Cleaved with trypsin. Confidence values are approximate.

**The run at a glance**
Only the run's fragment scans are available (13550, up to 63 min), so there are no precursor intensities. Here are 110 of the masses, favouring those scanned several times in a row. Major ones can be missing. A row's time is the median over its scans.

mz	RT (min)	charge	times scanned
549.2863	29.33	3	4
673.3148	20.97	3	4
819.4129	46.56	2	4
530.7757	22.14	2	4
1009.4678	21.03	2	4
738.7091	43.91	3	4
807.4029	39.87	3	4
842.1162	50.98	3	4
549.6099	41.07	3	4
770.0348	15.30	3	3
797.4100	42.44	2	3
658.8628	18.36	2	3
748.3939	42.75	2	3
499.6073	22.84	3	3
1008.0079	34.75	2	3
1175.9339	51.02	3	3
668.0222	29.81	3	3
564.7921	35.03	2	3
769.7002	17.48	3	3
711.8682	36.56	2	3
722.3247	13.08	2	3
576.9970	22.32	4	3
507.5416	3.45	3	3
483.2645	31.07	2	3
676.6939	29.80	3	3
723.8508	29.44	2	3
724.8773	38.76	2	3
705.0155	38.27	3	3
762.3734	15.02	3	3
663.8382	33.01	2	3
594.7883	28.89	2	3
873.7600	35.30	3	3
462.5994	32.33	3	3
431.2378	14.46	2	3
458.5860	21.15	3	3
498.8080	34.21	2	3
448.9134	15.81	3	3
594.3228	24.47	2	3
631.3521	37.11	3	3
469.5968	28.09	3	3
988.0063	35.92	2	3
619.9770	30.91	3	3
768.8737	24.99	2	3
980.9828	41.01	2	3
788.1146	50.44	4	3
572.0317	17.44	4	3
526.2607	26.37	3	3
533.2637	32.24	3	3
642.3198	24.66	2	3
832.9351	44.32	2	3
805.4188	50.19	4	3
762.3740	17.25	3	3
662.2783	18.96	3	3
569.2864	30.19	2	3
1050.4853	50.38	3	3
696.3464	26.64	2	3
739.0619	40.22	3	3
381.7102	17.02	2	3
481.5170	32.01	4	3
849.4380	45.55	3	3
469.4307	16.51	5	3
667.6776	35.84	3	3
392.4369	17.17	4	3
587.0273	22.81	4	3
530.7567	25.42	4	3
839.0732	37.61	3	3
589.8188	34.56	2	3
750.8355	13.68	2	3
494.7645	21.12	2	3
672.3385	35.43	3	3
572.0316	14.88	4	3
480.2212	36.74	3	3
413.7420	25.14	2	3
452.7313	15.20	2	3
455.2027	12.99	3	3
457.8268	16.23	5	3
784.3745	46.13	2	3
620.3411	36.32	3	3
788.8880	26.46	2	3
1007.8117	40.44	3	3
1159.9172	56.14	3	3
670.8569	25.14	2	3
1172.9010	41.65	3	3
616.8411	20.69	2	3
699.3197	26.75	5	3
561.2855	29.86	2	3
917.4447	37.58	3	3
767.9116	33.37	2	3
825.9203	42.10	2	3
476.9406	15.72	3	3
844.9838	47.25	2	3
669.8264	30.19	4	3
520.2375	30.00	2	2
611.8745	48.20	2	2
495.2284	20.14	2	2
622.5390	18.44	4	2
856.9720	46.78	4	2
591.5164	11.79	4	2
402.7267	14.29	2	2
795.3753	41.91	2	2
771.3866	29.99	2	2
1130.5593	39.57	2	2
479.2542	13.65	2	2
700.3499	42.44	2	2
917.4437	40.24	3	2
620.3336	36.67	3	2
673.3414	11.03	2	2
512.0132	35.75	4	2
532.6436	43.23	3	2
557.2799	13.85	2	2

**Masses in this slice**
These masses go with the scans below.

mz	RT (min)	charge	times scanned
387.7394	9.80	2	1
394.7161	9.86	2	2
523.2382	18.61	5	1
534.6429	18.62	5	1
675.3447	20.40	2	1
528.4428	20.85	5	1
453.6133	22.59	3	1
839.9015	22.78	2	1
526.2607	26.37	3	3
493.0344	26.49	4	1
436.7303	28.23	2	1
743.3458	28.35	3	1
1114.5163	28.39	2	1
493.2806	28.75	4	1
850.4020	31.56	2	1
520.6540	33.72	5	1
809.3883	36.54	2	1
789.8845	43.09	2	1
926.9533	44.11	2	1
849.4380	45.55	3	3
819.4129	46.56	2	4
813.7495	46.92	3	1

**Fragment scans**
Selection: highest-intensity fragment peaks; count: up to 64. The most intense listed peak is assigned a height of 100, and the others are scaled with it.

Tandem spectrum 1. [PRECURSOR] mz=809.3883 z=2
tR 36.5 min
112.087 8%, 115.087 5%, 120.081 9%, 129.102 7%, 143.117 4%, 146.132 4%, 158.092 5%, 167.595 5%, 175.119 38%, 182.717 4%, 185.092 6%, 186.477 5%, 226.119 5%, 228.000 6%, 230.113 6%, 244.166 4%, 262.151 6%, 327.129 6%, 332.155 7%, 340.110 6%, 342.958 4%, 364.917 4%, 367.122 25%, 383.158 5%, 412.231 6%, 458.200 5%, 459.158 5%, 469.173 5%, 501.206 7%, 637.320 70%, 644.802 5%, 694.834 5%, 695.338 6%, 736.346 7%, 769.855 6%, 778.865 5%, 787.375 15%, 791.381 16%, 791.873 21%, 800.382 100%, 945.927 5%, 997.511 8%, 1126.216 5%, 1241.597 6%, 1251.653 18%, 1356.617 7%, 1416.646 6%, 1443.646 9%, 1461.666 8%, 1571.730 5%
Proposed peptides: unidentified

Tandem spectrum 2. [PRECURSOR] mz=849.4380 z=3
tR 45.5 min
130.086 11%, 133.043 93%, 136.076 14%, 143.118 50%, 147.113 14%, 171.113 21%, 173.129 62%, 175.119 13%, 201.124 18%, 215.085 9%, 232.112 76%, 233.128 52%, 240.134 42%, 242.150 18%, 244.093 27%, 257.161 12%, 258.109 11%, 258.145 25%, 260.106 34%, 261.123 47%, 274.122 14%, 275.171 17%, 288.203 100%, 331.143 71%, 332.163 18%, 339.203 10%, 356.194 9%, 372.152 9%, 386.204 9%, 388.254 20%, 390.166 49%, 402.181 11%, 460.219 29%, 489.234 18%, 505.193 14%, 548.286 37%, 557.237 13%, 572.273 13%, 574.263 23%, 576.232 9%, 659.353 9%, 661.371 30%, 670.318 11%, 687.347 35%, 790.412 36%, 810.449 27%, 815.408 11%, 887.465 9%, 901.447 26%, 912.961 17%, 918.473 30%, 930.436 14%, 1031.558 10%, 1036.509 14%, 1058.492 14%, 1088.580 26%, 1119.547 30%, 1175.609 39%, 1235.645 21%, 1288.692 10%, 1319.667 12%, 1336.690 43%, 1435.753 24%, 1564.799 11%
Proposed peptides:
  SLPYAQNIQDQLSGLQELC(+57.02)LQK - firm
What each peak is:
130.086 11% <y1-17>, 133.043 93% <imm(C(cam))>, 136.076 14% <imm(Y)>, 143.118 50% <n/a>, 147.113 14% <y1>, 171.113 21% <n/a>, 173.129 62% <a2>, 175.119 13% <n/a>, 201.124 18% <b2>, 215.085 9% <n/a>, 232.112 76% <n/a>, 233.128 52% <n/a>, 240.134 42% <n/a>, 242.150 18% <n/a>, 244.093 27% <n/a>, 257.161 12% <y2-18>, 258.109 11% <n/a>, 258.145 25% <y2-17>, 260.106 34% <n/a>, 261.123 47% <n/a>, 274.122 14% <n/a>, 275.171 17% <y2>, 288.203 100% <n/a>, 331.143 71% <n/a>, 332.163 18% <int(PYA)>, 339.203 10% <n/a>, 356.194 9% <int(QNI)>, 372.152 9% <int(QDQ)>, 386.204 9% <int(QLSG)>, 388.254 20% <y3>, 390.166 49% <n/a>, 402.181 11% <int(C(+57.02)LQ)>, 460.219 29% <int(PYAQ)>, 489.234 18% <n/a>, 505.193 14% <n/a>, 548.286 37% <y4>, 557.237 13% <n/a>, 572.273 13% <n/a>, 574.263 23% <int(PYAQN)>, 576.232 9% <n/a>, 659.353 9% <n/a>, 661.371 30% <y5>, 670.318 11% <n/a>, 687.347 35% <int(PYAQNI)>, 790.412 36% <y6>, 810.449 27% <n/a>, 815.408 11% <n/a>, 887.465 9% <b8>, 901.447 26% <y7-17>, 912.961 17% <n/a>, 918.473 30% <y7>, 930.436 14% <n/a>, 1031.558 10% <y8>, 1036.509 14% <n/a>, 1058.492 14% <n/a>, 1088.580 26% <y9>, 1119.547 30% <n/a>, 1175.609 39% <y10>, 1235.645 21% <n/a>, 1288.692 10% <y11>, 1319.667 12% <n/a>, 1336.690 43% <n/a>, 1435.753 24% <n/a>, 1564.799 11% <n/a>

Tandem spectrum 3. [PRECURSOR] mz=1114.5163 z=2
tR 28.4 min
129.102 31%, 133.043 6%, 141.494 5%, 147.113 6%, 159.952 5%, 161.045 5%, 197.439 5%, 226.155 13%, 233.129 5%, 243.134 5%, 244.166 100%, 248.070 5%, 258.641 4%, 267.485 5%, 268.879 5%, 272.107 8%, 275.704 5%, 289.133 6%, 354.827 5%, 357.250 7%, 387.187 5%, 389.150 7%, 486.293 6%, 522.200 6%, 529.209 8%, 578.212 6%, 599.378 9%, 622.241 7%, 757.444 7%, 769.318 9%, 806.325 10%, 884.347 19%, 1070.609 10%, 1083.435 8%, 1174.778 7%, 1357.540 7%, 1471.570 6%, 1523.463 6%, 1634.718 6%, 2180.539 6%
Proposed peptides:
  KC(+57.02)SYTEDAQC(+57.02)IDGTIEIPK - firm
What each peak is:
129.102 31% <y1-18>, 133.043 6% <imm(C(cam))>, 141.494 5% <n/a>, 147.113 6% <y1>, 159.952 5% <n/a>, 161.045 5% <n/a>, 197.439 5% <n/a>, 226.155 13% <y2-18>, 233.129 5% <n/a>, 243.134 5% <int(IE)>, 244.166 100% <y2>, 248.070 5% <int(C(+57.02)S)>, 258.641 4% <n/a>, 267.485 5% <n/a>, 268.879 5% <n/a>, 272.107 8% <b2-17>, 275.704 5% <n/a>, 289.133 6% <b2>, 354.827 5% <n/a>, 357.250 7% <y3>, 387.187 5% <int(IDGT)>, 389.150 7% <int(C(+57.02)ID)>, 486.293 6% <y4>, 522.200 6% <b4-17>, 529.209 8% <n/a>, 578.212 6% <n/a>, 599.378 9% <y5>, 622.241 7% <b10^2>, 757.444 7% <y7>, 769.318 9% <b6>, 806.325 10% <b14-18^2>, 884.347 19% <b7>, 1070.609 10% <n/a>, 1083.435 8% <b9>, 1174.778 7% <n/a>, 1357.540 7% <n/a>, 1471.570 6% <b12>, 1523.463 6% <n/a>, 1634.718 6% <n/a>, 2180.539 6% <n/a>

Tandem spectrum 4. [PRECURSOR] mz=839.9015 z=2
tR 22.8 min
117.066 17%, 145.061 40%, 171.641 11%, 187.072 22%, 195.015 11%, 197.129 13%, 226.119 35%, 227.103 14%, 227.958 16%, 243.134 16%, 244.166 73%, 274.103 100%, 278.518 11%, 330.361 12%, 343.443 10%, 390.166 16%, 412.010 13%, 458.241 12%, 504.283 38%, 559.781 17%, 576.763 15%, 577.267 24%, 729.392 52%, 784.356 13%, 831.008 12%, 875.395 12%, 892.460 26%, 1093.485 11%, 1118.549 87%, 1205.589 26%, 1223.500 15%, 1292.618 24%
Proposed peptides:
  SGELSSPEYPQPYPK - firm
What each peak is:
117.066 17% <a2>, 145.061 40% <b2>, 171.641 11% <n/a>, 187.072 22% <int(GE)>, 195.015 11% <n/a>, 197.129 13% <n/a>, 226.119 35% <int(PQ)>, 227.103 14% <int(PE)>, 227.958 16% <n/a>, 243.134 16% <int(EL)>, 244.166 73% <y2>, 274.103 100% <b3>, 278.518 11% <n/a>, 330.361 12% <n/a>, 343.443 10% <n/a>, 390.166 16% <int(PEY)>, 412.010 13% <n/a>, 458.241 12% <n/a>, 504.283 38% <y4>, 559.781 17% <y9^2>, 576.763 15% <n/a>, 577.267 24% <n/a>, 729.392 52% <y6>, 784.356 13% <n/a>, 831.008 12% <n/a>, 875.395 12% <n/a>, 892.460 26% <y7>, 1093.485 11% <n/a>, 1118.549 87% <y9>, 1205.589 26% <y10>, 1223.500 15% <n/a>, 1292.618 24% <y11>

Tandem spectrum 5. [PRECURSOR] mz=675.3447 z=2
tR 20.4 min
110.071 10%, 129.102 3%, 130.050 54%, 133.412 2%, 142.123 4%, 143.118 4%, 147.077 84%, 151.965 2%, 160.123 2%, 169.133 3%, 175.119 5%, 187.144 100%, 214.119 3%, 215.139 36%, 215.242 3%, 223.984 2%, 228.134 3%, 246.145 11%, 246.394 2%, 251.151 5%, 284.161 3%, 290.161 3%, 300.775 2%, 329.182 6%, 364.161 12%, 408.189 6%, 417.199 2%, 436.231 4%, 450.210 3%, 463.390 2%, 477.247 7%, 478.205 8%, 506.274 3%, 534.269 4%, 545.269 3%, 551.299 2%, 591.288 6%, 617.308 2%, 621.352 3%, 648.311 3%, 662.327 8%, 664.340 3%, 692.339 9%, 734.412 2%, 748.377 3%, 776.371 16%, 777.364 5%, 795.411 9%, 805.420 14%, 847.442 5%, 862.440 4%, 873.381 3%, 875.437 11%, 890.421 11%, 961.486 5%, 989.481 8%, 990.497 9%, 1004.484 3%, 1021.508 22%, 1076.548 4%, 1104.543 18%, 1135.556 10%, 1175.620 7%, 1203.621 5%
Proposed peptides:
  TLNPEHLGQGGVQ - firm
What each peak is:
110.071 10% <imm(H)>, 129.102 3% <n/a>, 130.050 54% <y1-17>, 133.412 2% <n/a>, 142.123 4% <n/a>, 143.118 4% <n/a>, 147.077 84% <y1>, 151.965 2% <n/a>, 160.123 2% <n/a>, 169.133 3% <n/a>, 175.119 5% <n/a>, 187.144 100% <a2>, 214.119 3% <int(GGV)>, 215.139 36% <b2>, 215.242 3% <n/a>, 223.984 2% <n/a>, 228.134 3% <y2-18>, 246.145 11% <y2>, 246.394 2% <n/a>, 251.151 5% <int(HL)>, 284.161 3% <n/a>, 290.161 3% <n/a>, 300.775 2% <n/a>, 329.182 6% <b3>, 364.161 12% <int(PEH)>, 408.189 6% <n/a>, 417.199 2% <n/a>, 436.231 4% <int(HLGQ)>, 450.210 3% <n/a>, 463.390 2% <n/a>, 477.247 7% <int(PEHL)>, 478.205 8% <int(NPEH)>, 506.274 3% <n/a>, 534.269 4% <int(PEHLG)>, 545.269 3% <y6>, 551.299 2% <n/a>, 591.288 6% <n/a>, 617.308 2% <n/a>, 621.352 3% <n/a>, 648.311 3% <n/a>, 662.327 8% <int(PEHLGQ)>, 664.340 3% <a6>, 692.339 9% <b6>, 734.412 2% <n/a>, 748.377 3% <n/a>, 776.371 16% <n/a>, 777.364 5% <n/a>, 795.411 9% <y8>, 805.420 14% <b7>, 847.442 5% <n/a>, 862.440 4% <b8>, 873.381 3% <n/a>, 875.437 11% <n/a>, 890.421 11% <n/a>, 961.486 5% <n/a>, 989.481 8% <n/a>, 990.497 9% <b9>, 1004.484 3% <y10-17>, 1021.508 22% <y10>, 1076.548 4% <a11>, 1104.543 18% <b11>, 1135.556 10% <y11>, 1175.620 7% <a12>, 1203.621 5% <b12>

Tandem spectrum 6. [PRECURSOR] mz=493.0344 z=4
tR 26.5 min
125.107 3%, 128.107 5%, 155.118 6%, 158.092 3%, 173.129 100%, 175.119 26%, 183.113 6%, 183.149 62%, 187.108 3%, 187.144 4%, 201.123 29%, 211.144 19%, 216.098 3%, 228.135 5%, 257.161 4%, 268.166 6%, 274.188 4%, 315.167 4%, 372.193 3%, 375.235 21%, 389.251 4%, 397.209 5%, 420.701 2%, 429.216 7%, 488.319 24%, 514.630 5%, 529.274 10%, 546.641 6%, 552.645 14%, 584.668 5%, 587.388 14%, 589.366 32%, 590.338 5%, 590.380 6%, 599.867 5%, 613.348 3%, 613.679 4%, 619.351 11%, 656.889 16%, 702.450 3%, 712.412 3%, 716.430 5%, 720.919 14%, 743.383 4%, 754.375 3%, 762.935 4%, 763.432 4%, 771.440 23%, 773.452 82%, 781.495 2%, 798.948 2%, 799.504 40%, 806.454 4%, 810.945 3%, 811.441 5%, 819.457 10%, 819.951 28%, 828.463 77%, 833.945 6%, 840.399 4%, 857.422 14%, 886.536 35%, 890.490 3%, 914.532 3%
Proposed peptides:
  LSINTQNKRDPLTITVR - firm
What each peak is:
125.107 3% <n/a>, 128.107 5% <n/a>, 155.118 6% <n/a>, 158.092 3% <y1-17>, 173.129 100% <a2>, 175.119 26% <y1>, 183.113 6% <b2-18>, 183.149 62% <int(PL-28)>, 187.108 3% <n/a>, 187.144 4% <n/a>, 201.123 29% <b2>, 211.144 19% <int(PL)>, 216.098 3% <int(NT)>, 228.135 5% <int(IN)>, 257.161 4% <y2-17>, 268.166 6% <n/a>, 274.188 4% <y2>, 315.167 4% <int(SIN)>, 372.193 3% <n/a>, 375.235 21% <y3>, 389.251 4% <n/a>, 397.209 5% <n/a>, 420.701 2% <n/a>, 429.216 7% <n/a>, 488.319 24% <y4>, 514.630 5% <y13^3>, 529.274 10% <n/a>, 546.641 6% <n/a>, 552.645 14% <y14^3>, 584.668 5% <n/a>, 587.388 14% <n/a>, 589.366 32% <y5>, 590.338 5% <y15^3>, 590.380 6% <n/a>, 599.867 5% <y10^2>, 613.348 3% <n/a>, 613.679 4% <n/a>, 619.351 11% <y16^3>, 656.889 16% <y11^2>, 702.450 3% <y6>, 712.412 3% <n/a>, 716.430 5% <n/a>, 720.919 14% <y12^2>, 743.383 4% <n/a>, 754.375 3% <b7-17>, 762.935 4% <y13-17^2>, 763.432 4% <y13-17^2 M+1>, 771.440 23% <y13^2>, 773.452 82% <n/a>, 781.495 2% <y7-18>, 798.948 2% <n/a>, 799.504 40% <y7>, 806.454 4% <n/a>, 810.945 3% <n/a>, 811.441 5% <n/a>, 819.457 10% <y14-18^2>, 819.951 28% <y14-17^2>, 828.463 77% <y14^2>, 833.945 6% <n/a>, 840.399 4% <n/a>, 857.422 14% <n/a>, 886.536 35% <n/a>, 890.490 3% <n/a>, 914.532 3% <y8>

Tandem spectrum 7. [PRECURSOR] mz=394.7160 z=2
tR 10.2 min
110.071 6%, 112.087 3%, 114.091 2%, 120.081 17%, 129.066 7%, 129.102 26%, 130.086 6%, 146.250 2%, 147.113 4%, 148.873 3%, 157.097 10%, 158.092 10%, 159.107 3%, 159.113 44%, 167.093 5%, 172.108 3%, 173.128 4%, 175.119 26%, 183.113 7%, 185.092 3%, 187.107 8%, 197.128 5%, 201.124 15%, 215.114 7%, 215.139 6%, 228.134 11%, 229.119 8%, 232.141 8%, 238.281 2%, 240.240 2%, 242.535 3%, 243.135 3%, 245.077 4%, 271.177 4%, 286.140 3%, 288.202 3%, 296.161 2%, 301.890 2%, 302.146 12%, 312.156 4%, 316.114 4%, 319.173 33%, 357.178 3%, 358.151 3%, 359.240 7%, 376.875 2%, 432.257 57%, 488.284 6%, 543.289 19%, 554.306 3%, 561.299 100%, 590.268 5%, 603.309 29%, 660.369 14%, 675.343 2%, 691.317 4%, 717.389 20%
Proposed peptides:
  AGVELSGR - firm
What each peak is:
110.071 6% <n/a>, 112.087 3% <imm(R-17)>, 114.091 2% <n/a>, 120.081 17% <n/a>, 129.066 7% <b2>, 129.102 26% <int(GV-28)>, 130.086 6% <n/a>, 146.250 2% <n/a>, 147.113 4% <n/a>, 148.873 3% <n/a>, 157.097 10% <int(GV)>, 158.092 10% <y1-17>, 159.107 3% <n/a>, 159.113 44% <n/a>, 167.093 5% <n/a>, 172.108 3% <n/a>, 173.128 4% <int(LS-28)>, 175.119 26% <y1>, 183.113 7% <int(LS-18)>, 185.092 3% <n/a>, 187.107 8% <n/a>, 197.128 5% <n/a>, 201.124 15% <int(LS)>, 215.114 7% <y2-17>, 215.139 6% <int(EL-28)>, 228.134 11% <b3>, 229.119 8% <int(VE)>, 232.141 8% <y2>, 238.281 2% <n/a>, 240.240 2% <n/a>, 242.535 3% <n/a>, 243.135 3% <int(EL)>, 245.077 4% <n/a>, 271.177 4% <n/a>, 286.140 3% <int(GVE)>, 288.202 3% <n/a>, 296.161 2% <n/a>, 301.890 2% <n/a>, 302.146 12% <y3-17>, 312.156 4% <n/a>, 316.114 4% <n/a>, 319.173 33% <y3>, 357.178 3% <b4>, 358.151 3% <n/a>, 359.240 7% <n/a>, 376.875 2% <n/a>, 432.257 57% <y4>, 488.284 6% <n/a>, 543.289 19% <y5-18>, 554.306 3% <n/a>, 561.299 100% <y5>, 590.268 5% <n/a>, 603.309 29% <n/a>, 660.369 14% <y6>, 675.343 2% <n/a>, 691.317 4% <n/a>, 717.389 20% <y7>

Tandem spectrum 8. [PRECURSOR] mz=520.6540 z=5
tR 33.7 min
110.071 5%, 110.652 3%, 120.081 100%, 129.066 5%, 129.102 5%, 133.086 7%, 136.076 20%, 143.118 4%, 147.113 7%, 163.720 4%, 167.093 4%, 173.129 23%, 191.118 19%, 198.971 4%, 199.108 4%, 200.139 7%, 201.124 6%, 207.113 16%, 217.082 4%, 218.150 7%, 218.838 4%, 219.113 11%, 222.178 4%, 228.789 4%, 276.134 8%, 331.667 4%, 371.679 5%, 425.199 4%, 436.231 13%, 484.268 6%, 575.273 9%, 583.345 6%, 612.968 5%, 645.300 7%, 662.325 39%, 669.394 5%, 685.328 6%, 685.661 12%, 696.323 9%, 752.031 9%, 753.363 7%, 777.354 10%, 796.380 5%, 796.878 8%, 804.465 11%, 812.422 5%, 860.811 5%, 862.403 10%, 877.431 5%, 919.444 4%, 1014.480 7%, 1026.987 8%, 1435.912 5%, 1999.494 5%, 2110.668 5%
Proposed peptides:
  GAFASLSELHC(+57.02)DKLH(+57.02)VDPENFR - speculative
  GAFASLSELH(+57.02)C(+57.02)DKLHVDPENFR - speculative
  GAFASLSELHC(+57.02)D(+57.02)KLHVDPENFR - speculative
  GAFASLSELHC(+57.02)DK(+57.02)LHVDPENFR - speculative
What each peak is (first sequence):
110.071 5% <imm(H)>, 110.652 3% <n/a>, 120.081 100% <imm(F)>, 129.066 5% <b2>, 129.102 5% <n/a>, 133.086 7% <n/a>, 136.076 20% <n/a>, 143.118 4% <n/a>, 147.113 7% <n/a>, 163.720 4% <n/a>, 167.093 4% <n/a>, 173.129 23% <int(SL-28)>, 191.118 19% <int(AF-28)>, 198.971 4% <n/a>, 199.108 4% <n/a>, 200.139 7% <n/a>, 201.124 6% <int(SL)>, 207.113 16% <n/a>, 217.082 4% <int(SE)>, 218.150 7% <n/a>, 218.838 4% <n/a>, 219.113 11% <int(AF)>, 222.178 4% <n/a>, 228.789 4% <n/a>, 276.134 8% <b3>, 331.667 4% <y5^2>, 371.679 5% <n/a>, 425.199 4% <n/a>, 436.231 13% <y3>, 484.268 6% <n/a>, 575.273 9% <b15^3>, 583.345 6% <n/a>, 612.968 5% <y14^3>, 645.300 7% <y5-17>, 662.325 39% <y5>, 669.394 5% <n/a>, 685.328 6% <n/a>, 685.661 12% <n/a>, 696.323 9% <n/a>, 752.031 9% <n/a>, 753.363 7% <n/a>, 777.354 10% <y6>, 796.380 5% <n/a>, 796.878 8% <n/a>, 804.465 11% <n/a>, 812.422 5% <n/a>, 860.811 5% <n/a>, 862.403 10% <n/a>, 877.431 5% <n/a>, 919.444 4% <n/a>, 1014.480 7% <n/a>, 1026.987 8% <y16^2>, 1435.912 5% <n/a>, 1999.494 5% <n/a>, 2110.668 5% <n/a>

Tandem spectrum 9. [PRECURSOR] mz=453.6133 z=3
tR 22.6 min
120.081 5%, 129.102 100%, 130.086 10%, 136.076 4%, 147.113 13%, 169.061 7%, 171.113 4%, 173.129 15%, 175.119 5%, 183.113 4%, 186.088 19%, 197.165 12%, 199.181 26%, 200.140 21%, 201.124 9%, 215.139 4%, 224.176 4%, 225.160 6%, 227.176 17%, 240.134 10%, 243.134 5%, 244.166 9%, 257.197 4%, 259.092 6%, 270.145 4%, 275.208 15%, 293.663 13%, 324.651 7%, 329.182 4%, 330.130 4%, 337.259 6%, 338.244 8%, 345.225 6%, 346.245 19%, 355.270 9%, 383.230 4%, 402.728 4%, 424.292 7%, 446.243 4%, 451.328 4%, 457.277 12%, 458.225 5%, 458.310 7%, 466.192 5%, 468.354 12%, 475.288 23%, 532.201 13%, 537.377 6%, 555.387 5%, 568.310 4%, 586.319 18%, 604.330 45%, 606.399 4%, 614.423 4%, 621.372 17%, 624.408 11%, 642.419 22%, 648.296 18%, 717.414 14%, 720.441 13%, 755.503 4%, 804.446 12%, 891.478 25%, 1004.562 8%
Proposed peptides:
  KLLLSSLEEAKK - firm
What each peak is:
120.081 5% <n/a>, 129.102 100% <y1-18>, 130.086 10% <y1-17>, 136.076 4% <n/a>, 147.113 13% <y1>, 169.061 7% <n/a>, 171.113 4% <n/a>, 173.129 15% <int(LS-28)>, 175.119 5% <n/a>, 183.113 4% <int(LS-18)>, 186.088 19% <n/a>, 197.165 12% <n/a>, 199.181 26% <int(LL-28)>, 200.140 21% <int(AK)>, 201.124 9% <int(LS)>, 215.139 4% <int(LE-28)>, 224.176 4% <b2-18>, 225.160 6% <b2-17>, 227.176 17% <int(LL)>, 240.134 10% <n/a>, 243.134 5% <int(LE)>, 244.166 9% <n/a>, 257.197 4% <y2-18>, 259.092 6% <int(EE)>, 270.145 4% <n/a>, 275.208 15% <y2>, 293.663 13% <y5-18^2>, 324.651 7% <n/a>, 329.182 4% <int(EAK)>, 330.130 4% <int(EEA)>, 337.259 6% <b3-18>, 338.244 8% <b3-17>, 345.225 6% <n/a>, 346.245 19% <y3>, 355.270 9% <b3>, 383.230 4% <n/a>, 402.728 4% <y7^2>, 424.292 7% <n/a>, 446.243 4% <y8^2>, 451.328 4% <b4-17>, 457.277 12% <y4-18>, 458.225 5% <int(EEAK)>, 458.310 7% <n/a>, 466.192 5% <n/a>, 468.354 12% <b4>, 475.288 23% <y4>, 532.201 13% <n/a>, 537.377 6% <b5-18>, 555.387 5% <b5>, 568.310 4% <n/a>, 586.319 18% <y5-18>, 604.330 45% <y5>, 606.399 4% <n/a>, 614.423 4% <a6>, 621.372 17% <n/a>, 624.408 11% <b6-18>, 642.419 22% <b6>, 648.296 18% <n/a>, 717.414 14% <y6>, 720.441 13% <n/a>, 755.503 4% <b7>, 804.446 12% <y7>, 891.478 25% <y8>, 1004.562 8% <y9>

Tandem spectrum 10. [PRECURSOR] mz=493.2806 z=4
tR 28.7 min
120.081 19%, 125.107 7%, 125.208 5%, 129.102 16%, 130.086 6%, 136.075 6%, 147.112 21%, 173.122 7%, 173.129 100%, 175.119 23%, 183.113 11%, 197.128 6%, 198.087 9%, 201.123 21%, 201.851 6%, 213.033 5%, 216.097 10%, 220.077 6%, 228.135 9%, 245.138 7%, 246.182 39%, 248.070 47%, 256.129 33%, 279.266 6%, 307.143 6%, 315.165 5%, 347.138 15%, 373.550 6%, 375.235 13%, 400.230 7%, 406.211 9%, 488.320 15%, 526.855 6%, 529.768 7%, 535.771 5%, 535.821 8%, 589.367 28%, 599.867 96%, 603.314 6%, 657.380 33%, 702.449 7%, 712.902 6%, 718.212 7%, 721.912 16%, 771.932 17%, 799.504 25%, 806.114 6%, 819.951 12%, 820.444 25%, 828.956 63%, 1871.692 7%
Compared with scan 6, the neutral mass is about 0.98 Da heavier. Shared peaks include that scan's b2, y1, y3, y4, y5, y6, y7 and y10^2. Shifted by that mass, divided by the ion's charge: scan 6's y11^2 to 657.38, y13^2 to 771.93, y14^2 to 828.96.
Proposed peptides:
  LSINTQN(+0.98)KRDPLTITVR - firm
What each peak is:
120.081 19% <n/a>, 125.107 7% <n/a>, 125.208 5% <n/a>, 129.102 16% <n/a>, 130.086 6% <n/a>, 136.075 6% <n/a>, 147.112 21% <n/a>, 173.122 7% <n/a>, 173.129 100% <a2>, 175.119 23% <y1>, 183.113 11% <b2-18>, 197.128 6% <n/a>, 198.087 9% <int(NT-18)>, 201.123 21% <b2>, 201.851 6% <n/a>, 213.033 5% <n/a>, 216.097 10% <int(NT)>, 220.077 6% <n/a>, 228.135 9% <int(IN)>, 245.138 7% <n/a>, 246.182 39% <n/a>, 248.070 47% <n/a>, 256.129 33% <n/a>, 279.266 6% <n/a>, 307.143 6% <n/a>, 315.165 5% <int(SIN)>, 347.138 15% <n/a>, 373.550 6% <n/a>, 375.235 13% <y3>, 400.230 7% <int(N(+0.98)KR)>, 406.211 9% <n/a>, 488.320 15% <y4>, 526.855 6% <n/a>, 529.768 7% <n/a>, 535.771 5% <n/a>, 535.821 8% <y9^2>, 589.367 28% <y5>, 599.867 96% <y10^2>, 603.314 6% <n/a>, 657.380 33% <y11^2>, 702.449 7% <y6>, 712.902 6% <y12-17^2>, 718.212 7% <n/a>, 721.912 16% <n/a>, 771.932 17% <y13^2>, 799.504 25% <y7>, 806.114 6% <n/a>, 819.951 12% <y14-18^2>, 820.444 25% <y14-17^2>, 828.956 63% <y14^2>, 1871.692 7% <n/a>

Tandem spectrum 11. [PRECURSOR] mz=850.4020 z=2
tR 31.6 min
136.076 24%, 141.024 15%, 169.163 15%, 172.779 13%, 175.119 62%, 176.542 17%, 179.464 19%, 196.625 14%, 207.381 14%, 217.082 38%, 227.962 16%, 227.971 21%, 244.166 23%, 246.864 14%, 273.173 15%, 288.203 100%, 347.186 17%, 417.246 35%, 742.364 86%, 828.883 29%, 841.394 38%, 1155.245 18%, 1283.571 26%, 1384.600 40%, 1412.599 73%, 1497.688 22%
Proposed peptides: unassigned

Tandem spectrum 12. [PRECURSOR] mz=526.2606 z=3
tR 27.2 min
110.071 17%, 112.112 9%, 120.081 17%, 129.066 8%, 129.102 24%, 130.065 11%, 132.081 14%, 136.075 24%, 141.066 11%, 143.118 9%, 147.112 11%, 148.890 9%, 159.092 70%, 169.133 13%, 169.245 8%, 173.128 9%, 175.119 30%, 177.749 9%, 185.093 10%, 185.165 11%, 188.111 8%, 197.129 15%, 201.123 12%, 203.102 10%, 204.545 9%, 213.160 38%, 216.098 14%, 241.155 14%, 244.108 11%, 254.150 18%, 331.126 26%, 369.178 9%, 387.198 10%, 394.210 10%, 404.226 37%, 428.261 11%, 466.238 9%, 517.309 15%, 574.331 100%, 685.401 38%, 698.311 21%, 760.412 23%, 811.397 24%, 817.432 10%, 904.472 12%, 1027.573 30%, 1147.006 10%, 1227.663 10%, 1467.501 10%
Proposed peptides:
  TNDIGTASGWGLTQR - firm
What each peak is:
110.071 17% <n/a>, 112.112 9% <n/a>, 120.081 17% <n/a>, 129.066 8% <n/a>, 129.102 24% <n/a>, 130.065 11% <n/a>, 132.081 14% <n/a>, 136.075 24% <n/a>, 141.066 11% <n/a>, 143.118 9% <n/a>, 147.112 11% <n/a>, 148.890 9% <n/a>, 159.092 70% <imm(W)>, 169.133 13% <n/a>, 169.245 8% <n/a>, 173.128 9% <n/a>, 175.119 30% <y1>, 177.749 9% <n/a>, 185.093 10% <n/a>, 185.165 11% <n/a>, 188.111 8% <n/a>, 197.129 15% <n/a>, 201.123 12% <n/a>, 203.102 10% <n/a>, 204.545 9% <n/a>, 213.160 38% <n/a>, 216.098 14% <b2>, 241.155 14% <n/a>, 244.108 11% <n/a>, 254.150 18% <n/a>, 331.126 26% <b3>, 369.178 9% <n/a>, 387.198 10% <y3-17>, 394.210 10% <n/a>, 404.226 37% <y3>, 428.261 11% <n/a>, 466.238 9% <n/a>, 517.309 15% <y4>, 574.331 100% <y5>, 685.401 38% <n/a>, 698.311 21% <n/a>, 760.412 23% <y6>, 811.397 24% <n/a>, 817.432 10% <y7>, 904.472 12% <y8>, 1027.573 30% <n/a>, 1147.006 10% <n/a>, 1227.663 10% <n/a>, 1467.501 10% <n/a>

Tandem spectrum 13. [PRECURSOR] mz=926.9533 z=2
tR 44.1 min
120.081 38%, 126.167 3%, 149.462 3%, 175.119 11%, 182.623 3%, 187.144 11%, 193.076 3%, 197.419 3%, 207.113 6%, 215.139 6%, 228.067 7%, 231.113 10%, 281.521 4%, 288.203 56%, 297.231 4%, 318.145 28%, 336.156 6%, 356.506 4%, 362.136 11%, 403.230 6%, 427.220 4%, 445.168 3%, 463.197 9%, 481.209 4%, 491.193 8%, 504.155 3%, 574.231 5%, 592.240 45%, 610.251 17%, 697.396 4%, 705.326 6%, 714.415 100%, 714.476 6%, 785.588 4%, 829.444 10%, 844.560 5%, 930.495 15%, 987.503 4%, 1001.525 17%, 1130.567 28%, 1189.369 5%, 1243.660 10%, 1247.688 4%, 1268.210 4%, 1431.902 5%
Proposed peptides:
  (-17.03)-QYSFTIEATDPTIDLR - firm
What each peak is:
120.081 38% <imm(F)>, 126.167 3% <n/a>, 149.462 3% <n/a>, 175.119 11% <y1>, 182.623 3% <n/a>, 187.144 11% <int(TI-28)>, 193.076 3% <n/a>, 197.419 3% <n/a>, 207.113 6% <n/a>, 215.139 6% <int(TI)>, 228.067 7% <n/a>, 231.113 10% <n/a>, 281.521 4% <n/a>, 288.203 56% <y2>, 297.231 4% <n/a>, 318.145 28% <int(SFT-18)>, 336.156 6% <int(SFT)>, 356.506 4% <n/a>, 362.136 11% <b3>, 403.230 6% <y3>, 427.220 4% <int(DPTI)>, 445.168 3% <n/a>, 463.197 9% <n/a>, 481.209 4% <n/a>, 491.193 8% <b4-18>, 504.155 3% <n/a>, 574.231 5% <n/a>, 592.240 45% <b5-18>, 610.251 17% <b5>, 697.396 4% <y6-17>, 705.326 6% <b6-18>, 714.415 100% <y6>, 714.476 6% <n/a>, 785.588 4% <n/a>, 829.444 10% <y7>, 844.560 5% <n/a>, 930.495 15% <y8>, 987.503 4% <n/a>, 1001.525 17% <y9>, 1130.567 28% <y10>, 1189.369 5% <n/a>, 1243.660 10% <y11>, 1247.688 4% <n/a>, 1268.210 4% <n/a>, 1431.902 5% <n/a>

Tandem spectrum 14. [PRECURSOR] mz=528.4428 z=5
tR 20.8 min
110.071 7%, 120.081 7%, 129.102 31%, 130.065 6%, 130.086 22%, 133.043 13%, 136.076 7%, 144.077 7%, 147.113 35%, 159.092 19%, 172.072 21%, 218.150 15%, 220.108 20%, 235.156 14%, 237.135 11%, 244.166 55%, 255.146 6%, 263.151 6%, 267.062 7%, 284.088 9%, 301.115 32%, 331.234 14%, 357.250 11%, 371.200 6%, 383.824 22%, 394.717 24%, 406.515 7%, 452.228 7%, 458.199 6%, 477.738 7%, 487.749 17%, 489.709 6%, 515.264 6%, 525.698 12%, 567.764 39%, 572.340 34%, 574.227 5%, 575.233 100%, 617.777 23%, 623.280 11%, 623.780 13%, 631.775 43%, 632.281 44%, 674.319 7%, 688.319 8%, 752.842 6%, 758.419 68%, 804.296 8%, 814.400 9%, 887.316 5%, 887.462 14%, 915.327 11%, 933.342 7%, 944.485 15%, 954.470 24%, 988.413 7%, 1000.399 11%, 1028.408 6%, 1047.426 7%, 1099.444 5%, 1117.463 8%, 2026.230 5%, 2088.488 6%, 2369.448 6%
Proposed peptides:
  (+26.02)-VHKEC(+57.02)C(+57.02)HGDLLEC(+57.02)ADDRADLAK - tentative
What each peak is:
110.071 7% <imm(H)>, 120.081 7% <n/a>, 129.102 31% <y1-18>, 130.065 6% <n/a>, 130.086 22% <y1-17>, 133.043 13% <imm(C(cam))>, 136.076 7% <n/a>, 144.077 7% <n/a>, 147.113 35% <y1>, 159.092 19% <n/a>, 172.072 21% <n/a>, 218.150 15% <y2>, 220.108 20% <n/a>, 235.156 14% <a2>, 237.135 11% <n/a>, 244.166 55% <n/a>, 255.146 6% <n/a>, 263.151 6% <b2>, 267.062 7% <n/a>, 284.088 9% <n/a>, 301.115 32% <n/a>, 331.234 14% <y3>, 357.250 11% <n/a>, 371.200 6% <n/a>, 383.824 22% <b9^3>, 394.717 24% <y7^2>, 406.515 7% <n/a>, 452.228 7% <y8^2>, 458.199 6% <int(ADDR)>, 477.738 7% <n/a>, 487.749 17% <y9^2>, 489.709 6% <n/a>, 515.264 6% <n/a>, 525.698 12% <n/a>, 567.764 39% <y10^2>, 572.340 34% <n/a>, 574.227 5% <n/a>, 575.233 100% <b9^2>, 617.777 23% <n/a>, 623.280 11% <y11-18^2>, 623.780 13% <y11-18^2 M+1>, 631.775 43% <b10^2>, 632.281 44% <y11^2>, 674.319 7% <n/a>, 688.319 8% <b11^2>, 752.842 6% <b12^2>, 758.419 68% <n/a>, 804.296 8% <n/a>, 814.400 9% <n/a>, 887.316 5% <n/a>, 887.462 14% <n/a>, 915.327 11% <n/a>, 933.342 7% <n/a>, 944.485 15% <n/a>, 954.470 24% <n/a>, 988.413 7% <n/a>, 1000.399 11% <n/a>, 1028.408 6% <n/a>, 1047.426 7% <n/a>, 1099.444 5% <n/a>, 1117.463 8% <n/a>, 2026.230 5% <n/a>, 2088.488 6% <n/a>, 2369.448 6% <n/a>

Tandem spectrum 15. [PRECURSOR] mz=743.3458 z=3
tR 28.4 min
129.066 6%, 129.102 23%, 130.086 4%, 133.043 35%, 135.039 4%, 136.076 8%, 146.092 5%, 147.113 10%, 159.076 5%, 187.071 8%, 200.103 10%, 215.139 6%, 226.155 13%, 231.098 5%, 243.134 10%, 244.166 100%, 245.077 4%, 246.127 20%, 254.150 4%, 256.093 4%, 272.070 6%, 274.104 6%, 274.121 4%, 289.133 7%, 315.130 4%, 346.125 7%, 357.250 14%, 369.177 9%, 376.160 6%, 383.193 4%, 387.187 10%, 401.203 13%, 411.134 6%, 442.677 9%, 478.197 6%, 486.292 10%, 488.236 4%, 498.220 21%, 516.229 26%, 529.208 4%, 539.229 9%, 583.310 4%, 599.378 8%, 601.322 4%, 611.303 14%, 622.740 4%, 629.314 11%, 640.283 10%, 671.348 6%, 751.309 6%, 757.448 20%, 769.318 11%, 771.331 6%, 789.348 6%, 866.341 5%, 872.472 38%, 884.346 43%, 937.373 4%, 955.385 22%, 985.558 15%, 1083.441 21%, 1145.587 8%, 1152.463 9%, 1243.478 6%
Same neutral mass as scan 3, in a different charge state and at about the same time. Shared peaks include that scan's b7, b9, y1, y2, y3, y4, y5 and y7.
Proposed peptides:
  KC(+57.02)SYTEDAQC(+57.02)IDGTIEIPK - firm
What each peak is:
129.066 6% <n/a>, 129.102 23% <y1-18>, 130.086 4% <y1-17>, 133.043 35% <imm(C(cam))>, 135.039 4% <n/a>, 136.076 8% <imm(Y)>, 146.092 5% <n/a>, 147.113 10% <y1>, 159.076 5% <int(GT)>, 187.071 8% <int(DA)>, 200.103 10% <int(AQ)>, 215.139 6% <int(TI)>, 226.155 13% <y2-18>, 231.098 5% <int(TE)>, 243.134 10% <int(IE)>, 244.166 100% <y2>, 245.077 4% <int(ED)>, 246.127 20% <int(C(+57.02)I-28)>, 254.150 4% <n/a>, 256.093 4% <int(DGT-18)>, 272.070 6% <n/a>, 274.104 6% <int(DGT)>, 274.121 4% <int(C(+57.02)I)>, 289.133 7% <b2>, 315.130 4% <int(DAQ)>, 346.125 7% <int(TED)>, 357.250 14% <y3>, 369.177 9% <n/a>, 376.160 6% <n/a>, 383.193 4% <n/a>, 387.187 10% <int(IDGT)>, 401.203 13% <int(GTIE)>, 411.134 6% <int(C(+57.02)SY)>, 442.677 9% <b7^2>, 478.197 6% <b8^2>, 486.292 10% <y4>, 488.236 4% <n/a>, 498.220 21% <n/a>, 516.229 26% <n/a>, 529.208 4% <n/a>, 539.229 9% <b4>, 583.310 4% <n/a>, 599.378 8% <y5>, 601.322 4% <n/a>, 611.303 14% <n/a>, 622.740 4% <n/a>, 629.314 11% <n/a>, 640.283 10% <b5>, 671.348 6% <n/a>, 751.309 6% <b6-18>, 757.448 20% <y7>, 769.318 11% <b6>, 771.331 6% <n/a>, 789.348 6% <n/a>, 866.341 5% <b7-18>, 872.472 38% <y8>, 884.346 43% <b7>, 937.373 4% <b8-18>, 955.385 22% <b8>, 985.558 15% <y9>, 1083.441 21% <b9>, 1145.587 8% <y10>, 1152.463 9% <n/a>, 1243.478 6% <b10>

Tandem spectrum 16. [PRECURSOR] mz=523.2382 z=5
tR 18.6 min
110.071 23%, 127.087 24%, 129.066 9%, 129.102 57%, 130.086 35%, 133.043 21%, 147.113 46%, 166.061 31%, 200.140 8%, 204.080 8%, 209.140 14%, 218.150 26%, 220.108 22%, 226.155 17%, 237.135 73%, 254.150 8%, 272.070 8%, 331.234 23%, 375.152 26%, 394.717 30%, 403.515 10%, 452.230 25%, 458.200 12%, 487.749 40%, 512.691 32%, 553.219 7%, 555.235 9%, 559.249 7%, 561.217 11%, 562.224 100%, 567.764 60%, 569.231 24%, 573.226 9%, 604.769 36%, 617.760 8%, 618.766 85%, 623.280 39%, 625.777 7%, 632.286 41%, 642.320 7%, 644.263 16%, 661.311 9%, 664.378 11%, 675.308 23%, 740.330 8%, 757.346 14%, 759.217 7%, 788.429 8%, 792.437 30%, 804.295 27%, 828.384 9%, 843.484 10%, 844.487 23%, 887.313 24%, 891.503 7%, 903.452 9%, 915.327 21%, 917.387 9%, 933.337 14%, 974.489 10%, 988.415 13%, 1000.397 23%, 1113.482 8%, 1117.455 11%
Proposed peptides:
  VHKEC(+57.02)C(+57.02)HGDLLEC(+57.02)ADDRADLAK - firm
What each peak is:
110.071 23% <imm(H)>, 127.087 24% <n/a>, 129.066 9% <n/a>, 129.102 57% <y1-18>, 130.086 35% <y1-17>, 133.043 21% <imm(C(cam))>, 147.113 46% <y1>, 166.061 31% <n/a>, 200.140 8% <y2-18>, 204.080 8% <n/a>, 209.140 14% <a2>, 218.150 26% <y2>, 220.108 22% <n/a>, 226.155 17% <n/a>, 237.135 73% <b2>, 254.150 8% <n/a>, 272.070 8% <n/a>, 331.234 23% <y3>, 375.152 26% <b9^3>, 394.717 30% <y7^2>, 403.515 10% <n/a>, 452.230 25% <y8^2>, 458.200 12% <int(ADDR)>, 487.749 40% <y9^2>, 512.691 32% <n/a>, 553.219 7% <b9-18^2>, 555.235 9% <int(HKEC(+57.02))>, 559.249 7% <y10-17^2>, 561.217 11% <n/a>, 562.224 100% <b9^2>, 567.764 60% <y10^2>, 569.231 24% <n/a>, 573.226 9% <n/a>, 604.769 36% <n/a>, 617.760 8% <n/a>, 618.766 85% <b10^2>, 623.280 39% <y11-18^2>, 625.777 7% <n/a>, 632.286 41% <y11^2>, 642.320 7% <n/a>, 644.263 16% <n/a>, 661.311 9% <n/a>, 664.378 11% <n/a>, 675.308 23% <b11^2>, 740.330 8% <n/a>, 757.346 14% <n/a>, 759.217 7% <n/a>, 788.429 8% <y7>, 792.437 30% <n/a>, 804.295 27% <n/a>, 828.384 9% <n/a>, 843.484 10% <n/a>, 844.487 23% <n/a>, 887.313 24% <n/a>, 891.503 7% <n/a>, 903.452 9% <y8>, 915.327 21% <n/a>, 917.387 9% <n/a>, 933.337 14% <n/a>, 974.489 10% <y9>, 988.415 13% <n/a>, 1000.397 23% <n/a>, 1113.482 8% <n/a>, 1117.455 11% <n/a>

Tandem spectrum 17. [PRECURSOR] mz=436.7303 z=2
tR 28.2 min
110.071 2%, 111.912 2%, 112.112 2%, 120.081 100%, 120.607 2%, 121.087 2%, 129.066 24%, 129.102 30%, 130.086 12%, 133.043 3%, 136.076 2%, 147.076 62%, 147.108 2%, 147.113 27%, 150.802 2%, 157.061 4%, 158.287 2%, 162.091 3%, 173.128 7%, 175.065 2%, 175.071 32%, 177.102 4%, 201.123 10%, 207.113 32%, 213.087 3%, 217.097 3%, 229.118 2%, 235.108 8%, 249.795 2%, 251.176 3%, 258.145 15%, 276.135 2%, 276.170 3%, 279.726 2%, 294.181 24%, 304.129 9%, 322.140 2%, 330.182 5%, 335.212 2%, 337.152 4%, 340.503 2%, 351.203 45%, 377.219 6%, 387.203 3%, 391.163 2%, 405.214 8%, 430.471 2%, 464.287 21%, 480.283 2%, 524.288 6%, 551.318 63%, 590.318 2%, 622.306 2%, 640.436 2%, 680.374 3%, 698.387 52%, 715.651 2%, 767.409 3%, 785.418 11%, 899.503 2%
Proposed peptides:
  SSFSLGFK - firm
What each peak is:
110.071 2% <n/a>, 111.912 2% <n/a>, 112.112 2% <n/a>, 120.081 100% <imm(F)>, 120.607 2% <n/a>, 121.087 2% <n/a>, 129.066 24% <n/a>, 129.102 30% <y1-18>, 130.086 12% <y1-17>, 133.043 3% <n/a>, 136.076 2% <n/a>, 147.076 62% <a2>, 147.108 2% <n/a>, 147.113 27% <y1>, 150.802 2% <n/a>, 157.061 4% <b2-18>, 158.287 2% <n/a>, 162.091 3% <n/a>, 173.128 7% <int(SL-28)>, 175.065 2% <n/a>, 175.071 32% <b2>, 177.102 4% <n/a>, 201.123 10% <int(SL)>, 207.113 32% <int(SF-28)>, 213.087 3% <n/a>, 217.097 3% <int(SF-18)>, 229.118 2% <n/a>, 235.108 8% <int(SF)>, 249.795 2% <n/a>, 251.176 3% <n/a>, 258.145 15% <int(SLG)>, 276.135 2% <n/a>, 276.170 3% <y2-18>, 279.726 2% <n/a>, 294.181 24% <y2>, 304.129 9% <b3-18>, 322.140 2% <b3>, 330.182 5% <n/a>, 335.212 2% <n/a>, 337.152 4% <n/a>, 340.503 2% <n/a>, 351.203 45% <y3>, 377.219 6% <n/a>, 387.203 3% <n/a>, 391.163 2% <b4-18>, 405.214 8% <int(FSLG)>, 430.471 2% <n/a>, 464.287 21% <y4>, 480.283 2% <n/a>, 524.288 6% <n/a>, 551.318 63% <y5>, 590.318 2% <n/a>, 622.306 2% <n/a>, 640.436 2% <n/a>, 680.374 3% <y6-18>, 698.387 52% <y6>, 715.651 2% <n/a>, 767.409 3% <y7-18>, 785.418 11% <y7>, 899.503 2% <n/a>

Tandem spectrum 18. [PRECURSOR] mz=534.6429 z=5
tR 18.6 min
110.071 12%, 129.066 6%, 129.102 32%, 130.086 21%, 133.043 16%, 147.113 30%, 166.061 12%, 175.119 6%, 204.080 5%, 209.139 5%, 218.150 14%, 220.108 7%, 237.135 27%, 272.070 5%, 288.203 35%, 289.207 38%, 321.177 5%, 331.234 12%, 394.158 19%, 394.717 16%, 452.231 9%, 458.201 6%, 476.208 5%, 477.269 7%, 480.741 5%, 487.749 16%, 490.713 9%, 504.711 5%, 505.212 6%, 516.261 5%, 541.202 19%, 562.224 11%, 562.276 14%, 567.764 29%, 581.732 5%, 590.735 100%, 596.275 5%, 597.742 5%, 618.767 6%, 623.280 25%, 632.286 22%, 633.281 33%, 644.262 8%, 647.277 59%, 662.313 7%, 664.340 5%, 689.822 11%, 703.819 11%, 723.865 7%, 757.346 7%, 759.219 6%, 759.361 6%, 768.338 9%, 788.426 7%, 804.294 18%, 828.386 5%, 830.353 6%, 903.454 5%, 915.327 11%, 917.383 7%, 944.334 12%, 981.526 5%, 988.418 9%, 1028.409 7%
Proposed peptides:
  VHKEC(+57.02)C(+57.02)H(+57.02)GDLLEC(+57.02)ADDRADLAK - speculative
  VHKEC(+57.02)C(+57.02)HGD(+57.02)LLEC(+57.02)ADDRADLAK - speculative
  VHK(+57.02)EC(+57.02)C(+57.02)HGDLLEC(+57.02)ADDRADLAK - speculative
  VHKE(+57.02)C(+57.02)C(+57.02)HGDLLEC(+57.02)ADDRADLAK - speculative
What each peak is (first sequence):
110.071 12% <imm(H)>, 129.066 6% <n/a>, 129.102 32% <y1-18>, 130.086 21% <y1-17>, 133.043 16% <imm(C(cam))>, 147.113 30% <y1>, 166.061 12% <n/a>, 175.119 6% <n/a>, 204.080 5% <n/a>, 209.139 5% <a2>, 218.150 14% <y2>, 220.108 7% <n/a>, 237.135 27% <b2>, 272.070 5% <n/a>, 288.203 35% <n/a>, 289.207 38% <n/a>, 321.177 5% <n/a>, 331.234 12% <y3>, 394.158 19% <b9^3>, 394.717 16% <y7^2>, 452.231 9% <y8^2>, 458.201 6% <int(ADDR)>, 476.208 5% <n/a>, 477.269 7% <n/a>, 480.741 5% <n/a>, 487.749 16% <y9^2>, 490.713 9% <n/a>, 504.711 5% <b7^2>, 505.212 6% <b7^2 M+1>, 516.261 5% <n/a>, 541.202 19% <n/a>, 562.224 11% <n/a>, 562.276 14% <n/a>, 567.764 29% <y10^2>, 581.732 5% <b9-18^2>, 590.735 100% <b9^2>, 596.275 5% <n/a>, 597.742 5% <n/a>, 618.767 6% <n/a>, 623.280 25% <y11-18^2>, 632.286 22% <y11^2>, 633.281 33% <n/a>, 644.262 8% <n/a>, 647.277 59% <b10^2>, 662.313 7% <n/a>, 664.340 5% <n/a>, 689.822 11% <n/a>, 703.819 11% <b11^2>, 723.865 7% <n/a>, 757.346 7% <n/a>, 759.219 6% <n/a>, 759.361 6% <n/a>, 768.338 9% <b12^2>, 788.426 7% <y7>, 804.294 18% <n/a>, 828.386 5% <n/a>, 830.353 6% <n/a>, 903.454 5% <y8>, 915.327 11% <n/a>, 917.383 7% <n/a>, 944.334 12% <n/a>, 981.526 5% <n/a>, 988.418 9% <n/a>, 1028.409 7% <n/a>

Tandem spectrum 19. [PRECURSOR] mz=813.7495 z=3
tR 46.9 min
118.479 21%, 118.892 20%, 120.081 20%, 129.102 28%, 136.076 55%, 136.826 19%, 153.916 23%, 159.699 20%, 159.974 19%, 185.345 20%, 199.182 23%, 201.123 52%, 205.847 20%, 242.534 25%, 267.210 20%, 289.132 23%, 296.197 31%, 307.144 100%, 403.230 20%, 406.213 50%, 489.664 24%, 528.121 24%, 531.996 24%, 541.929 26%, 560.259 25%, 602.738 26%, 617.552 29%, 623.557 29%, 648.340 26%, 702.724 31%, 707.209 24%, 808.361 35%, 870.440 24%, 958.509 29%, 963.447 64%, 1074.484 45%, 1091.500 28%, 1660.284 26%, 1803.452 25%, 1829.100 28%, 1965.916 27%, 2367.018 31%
Proposed peptides:
  ISILC(+57.02)KENYLIQDAEEIVC(+57.02)K isolated at M+1 - good
What each peak is:
118.479 21% <n/a>, 118.892 20% <n/a>, 120.081 20% <n/a>, 129.102 28% <y1-18>, 136.076 55% <imm(Y)>, 136.826 19% <n/a>, 153.916 23% <n/a>, 159.699 20% <n/a>, 159.974 19% <n/a>, 185.345 20% <n/a>, 199.182 23% <n/a>, 201.123 52% <b2>, 205.847 20% <n/a>, 242.534 25% <n/a>, 267.210 20% <n/a>, 289.132 23% <y2-18>, 296.197 31% <b3-18>, 307.144 100% <y2>, 403.230 20% <n/a>, 406.213 50% <y3>, 489.664 24% <n/a>, 528.121 24% <n/a>, 531.996 24% <n/a>, 541.929 26% <n/a>, 560.259 25% <n/a>, 602.738 26% <n/a>, 617.552 29% <n/a>, 623.557 29% <n/a>, 648.340 26% <y5>, 702.724 31% <n/a>, 707.209 24% <n/a>, 808.361 35% <n/a>, 870.440 24% <n/a>, 958.509 29% <b8>, 963.447 64% <y8>, 1074.484 45% <y9-17>, 1091.500 28% <y9>, 1660.284 26% <n/a>, 1803.452 25% <n/a>, 1829.100 28% <n/a>, 1965.916 27% <n/a>, 2367.018 31% <n/a>

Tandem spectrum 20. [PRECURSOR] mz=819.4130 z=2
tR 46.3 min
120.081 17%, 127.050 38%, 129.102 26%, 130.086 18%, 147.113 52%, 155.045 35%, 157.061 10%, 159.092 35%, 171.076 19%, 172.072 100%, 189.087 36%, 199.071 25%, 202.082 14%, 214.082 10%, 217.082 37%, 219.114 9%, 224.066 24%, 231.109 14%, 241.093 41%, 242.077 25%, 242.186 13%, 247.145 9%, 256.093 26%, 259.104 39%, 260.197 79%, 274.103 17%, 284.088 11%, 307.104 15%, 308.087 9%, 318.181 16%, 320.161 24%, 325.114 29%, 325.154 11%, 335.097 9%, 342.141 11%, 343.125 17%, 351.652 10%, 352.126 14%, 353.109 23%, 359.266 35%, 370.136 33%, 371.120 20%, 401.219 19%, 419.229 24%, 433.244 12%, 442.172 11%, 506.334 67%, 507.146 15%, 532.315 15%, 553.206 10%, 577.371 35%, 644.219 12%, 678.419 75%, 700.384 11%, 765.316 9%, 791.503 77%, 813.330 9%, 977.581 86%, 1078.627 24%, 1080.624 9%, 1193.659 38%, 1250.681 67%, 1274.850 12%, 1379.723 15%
Proposed peptides:
  GNSEGN(+0.98)TWLTAFVLK - firm
What each peak is:
120.081 17% <imm(F)>, 127.050 38% <n/a>, 129.102 26% <y1-18>, 130.086 18% <y1-17>, 147.113 52% <y1>, 155.045 35% <b2-17>, 157.061 10% <n/a>, 159.092 35% <imm(W)>, 171.076 19% <n/a>, 172.072 100% <b2>, 189.087 36% <int(SE-28)>, 199.071 25% <int(SE-18)>, 202.082 14% <int(NS)>, 214.082 10% <n/a>, 217.082 37% <int(SE)>, 219.114 9% <int(AF)>, 224.066 24% <n/a>, 231.109 14% <a3>, 241.093 41% <b3-18>, 242.077 25% <b3-17>, 242.186 13% <y2-18>, 247.145 9% <int(FV)>, 256.093 26% <int(SEG-18)>, 259.104 39% <b3>, 260.197 79% <y2>, 274.103 17% <int(SEG)>, 284.088 11% <n/a>, 307.104 15% <n/a>, 308.087 9% <n/a>, 318.181 16% <int(AFV)>, 320.161 24% <int(TAF)>, 325.114 29% <n/a>, 325.154 11% <n/a>, 335.097 9% <n/a>, 342.141 11% <n/a>, 343.125 17% <n/a>, 351.652 10% <n/a>, 352.126 14% <n/a>, 353.109 23% <n/a>, 359.266 35% <y3>, 370.136 33% <b4-18>, 371.120 20% <b4-17>, 401.219 19% <int(TWL)>, 419.229 24% <int(TAFV)>, 433.244 12% <int(LTAF)>, 442.172 11% <n/a>, 506.334 67% <y4>, 507.146 15% <n/a>, 532.315 15% <n/a>, 553.206 10% <n/a>, 577.371 35% <y5>, 644.219 12% <b7-17>, 678.419 75% <y6>, 700.384 11% <n/a>, 765.316 9% <n/a>, 791.503 77% <y7>, 813.330 9% <n/a>, 977.581 86% <y8>, 1078.627 24% <y9>, 1080.624 9% <n/a>, 1193.659 38% <y10>, 1250.681 67% <y11>, 1274.850 12% <n/a>, 1379.723 15% <y12>

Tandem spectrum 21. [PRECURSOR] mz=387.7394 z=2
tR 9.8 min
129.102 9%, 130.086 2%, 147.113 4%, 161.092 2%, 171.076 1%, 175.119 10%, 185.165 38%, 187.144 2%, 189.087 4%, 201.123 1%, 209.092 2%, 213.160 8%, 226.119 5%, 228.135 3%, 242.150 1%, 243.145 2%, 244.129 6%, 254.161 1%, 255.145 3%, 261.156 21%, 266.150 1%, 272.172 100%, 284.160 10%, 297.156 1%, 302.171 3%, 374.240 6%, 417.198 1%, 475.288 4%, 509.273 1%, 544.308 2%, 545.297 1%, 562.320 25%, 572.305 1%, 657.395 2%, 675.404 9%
Proposed peptides:
  VLSTINK - firm
What each peak is:
129.102 9% <y1-18>, 130.086 2% <y1-17>, 147.113 4% <y1>, 161.092 2% <int(ST-28)>, 171.076 1% <int(ST-18)>, 175.119 10% <n/a>, 185.165 38% <a2>, 187.144 2% <n/a>, 189.087 4% <int(ST)>, 201.123 1% <int(LS)>, 209.092 2% <n/a>, 213.160 8% <b2>, 226.119 5% <n/a>, 228.135 3% <int(IN)>, 242.150 1% <n/a>, 243.145 2% <y2-18>, 244.129 6% <y2-17>, 254.161 1% <n/a>, 255.145 3% <n/a>, 261.156 21% <y2>, 266.150 1% <n/a>, 272.172 100% <n/a>, 284.160 10% <int(LST-18)>, 297.156 1% <n/a>, 302.171 3% <int(LST)>, 374.240 6% <y3>, 417.198 1% <n/a>, 475.288 4% <y4>, 509.273 1% <n/a>, 544.308 2% <y5-18>, 545.297 1% <y5-17>, 562.320 25% <y5>, 572.305 1% <n/a>, 657.395 2% <y6-18>, 675.404 9% <y6>

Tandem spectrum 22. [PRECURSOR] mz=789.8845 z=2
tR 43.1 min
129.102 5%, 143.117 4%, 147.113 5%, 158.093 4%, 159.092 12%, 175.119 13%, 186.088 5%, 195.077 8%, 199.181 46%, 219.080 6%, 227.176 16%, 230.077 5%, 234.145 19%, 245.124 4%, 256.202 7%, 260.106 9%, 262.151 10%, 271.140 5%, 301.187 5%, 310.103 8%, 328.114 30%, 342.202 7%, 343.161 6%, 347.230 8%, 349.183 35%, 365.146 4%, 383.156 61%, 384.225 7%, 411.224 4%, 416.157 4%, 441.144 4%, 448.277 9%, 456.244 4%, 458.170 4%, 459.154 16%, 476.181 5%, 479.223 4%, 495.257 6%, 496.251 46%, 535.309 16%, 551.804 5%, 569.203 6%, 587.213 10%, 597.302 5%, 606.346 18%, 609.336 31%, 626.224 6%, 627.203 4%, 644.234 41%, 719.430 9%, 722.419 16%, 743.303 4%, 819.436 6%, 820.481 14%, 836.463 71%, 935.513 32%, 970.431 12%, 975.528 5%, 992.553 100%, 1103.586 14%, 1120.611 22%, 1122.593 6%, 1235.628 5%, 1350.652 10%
Proposed peptides:
  (-17.03)-QTDMQGVNLLFSSR - firm
What each peak is:
129.102 5% <n/a>, 143.117 4% <n/a>, 147.113 5% <n/a>, 158.093 4% <y1-17>, 159.092 12% <n/a>, 175.119 13% <y1>, 186.088 5% <int(QG)>, 195.077 8% <b2-18>, 199.181 46% <n/a>, 219.080 6% <n/a>, 227.176 16% <n/a>, 230.077 5% <n/a>, 234.145 19% <n/a>, 245.124 4% <y2-17>, 256.202 7% <n/a>, 260.106 9% <int(MQ)>, 262.151 10% <y2>, 271.140 5% <int(GVN)>, 301.187 5% <n/a>, 310.103 8% <b3-18>, 328.114 30% <b3>, 342.202 7% <n/a>, 343.161 6% <n/a>, 347.230 8% <n/a>, 349.183 35% <y3>, 365.146 4% <n/a>, 383.156 61% <n/a>, 384.225 7% <int(GVNL)>, 411.224 4% <n/a>, 416.157 4% <n/a>, 441.144 4% <b4-18>, 448.277 9% <n/a>, 456.244 4% <n/a>, 458.170 4% <n/a>, 459.154 16% <b4>, 476.181 5% <int(TDMQ)>, 479.223 4% <y4-17>, 495.257 6% <n/a>, 496.251 46% <y4>, 535.309 16% <n/a>, 551.804 5% <y10-18^2>, 569.203 6% <b5-18>, 587.213 10% <b5>, 597.302 5% <n/a>, 606.346 18% <n/a>, 609.336 31% <y5>, 626.224 6% <b6-18>, 627.203 4% <b6-17>, 644.234 41% <b6>, 719.430 9% <n/a>, 722.419 16% <y6>, 743.303 4% <b7>, 819.436 6% <y7-17>, 820.481 14% <n/a>, 836.463 71% <y7>, 935.513 32% <n/a>, 970.431 12% <b9>, 975.528 5% <y9-17>, 992.553 100% <y9>, 1103.586 14% <y10-17>, 1120.611 22% <y10>, 1122.593 6% <n/a>, 1235.628 5% <n/a>, 1350.652 10% <n/a>
Probable second peptide in the scan: LLDNWDTLASTLSK, charge 2, m/z 788.91; its peaks: y1 147.11, b2 227.18, y2 234.15, b3 342.20, y3 347.23, y4 448.28, b4 456.24, y5 535.31, y6 606.35, y7 719.43, y8 820.48, y11 1235.63, y12 1350.65

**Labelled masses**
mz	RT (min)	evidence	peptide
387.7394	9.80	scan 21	VLSTINK
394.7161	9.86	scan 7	AGVELSGR
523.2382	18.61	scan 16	VHKEC(+57.02)C(+57.02)HGDLLEC(+57.02)ADDRADLAK
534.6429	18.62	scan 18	VHKEC(+57.02)C(+57.02)H(+57.02)GDLLEC(+57.02)ADDRADLAK (only a guess)
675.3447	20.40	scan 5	TLNPEHLGQGGVQ
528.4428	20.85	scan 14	(+26.02)-VHKEC(+57.02)C(+57.02)HGDLLEC(+57.02)ADDRADLAK (uncertain)
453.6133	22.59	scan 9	KLLLSSLEEAKK
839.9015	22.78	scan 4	SGELSSPEYPQPYPK
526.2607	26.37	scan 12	TNDIGTASGWGLTQR
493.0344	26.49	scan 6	LSINTQNKRDPLTITVR
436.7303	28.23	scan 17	SSFSLGFK
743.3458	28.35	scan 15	KC(+57.02)SYTEDAQC(+57.02)IDGTIEIPK
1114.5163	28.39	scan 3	KC(+57.02)SYTEDAQC(+57.02)IDGTIEIPK
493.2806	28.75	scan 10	LSINTQN(+0.98)KRDPLTITVR
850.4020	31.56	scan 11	not assigned
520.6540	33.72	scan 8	GAFASLSELHC(+57.02)DKLH(+57.02)VDPENFR (only a guess)
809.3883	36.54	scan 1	not assigned
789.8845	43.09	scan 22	(-17.03)-QTDMQGVNLLFSSR
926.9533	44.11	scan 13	(-17.03)-QYSFTIEATDPTIDLR
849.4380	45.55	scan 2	SLPYAQNIQDQLSGLQELC(+57.02)LQK
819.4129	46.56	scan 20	GNSEGN(+0.98)TWLTAFVLK
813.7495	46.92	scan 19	ISILC(+57.02)KENYLIQDAEEIVC(+57.02)K isolated at M+1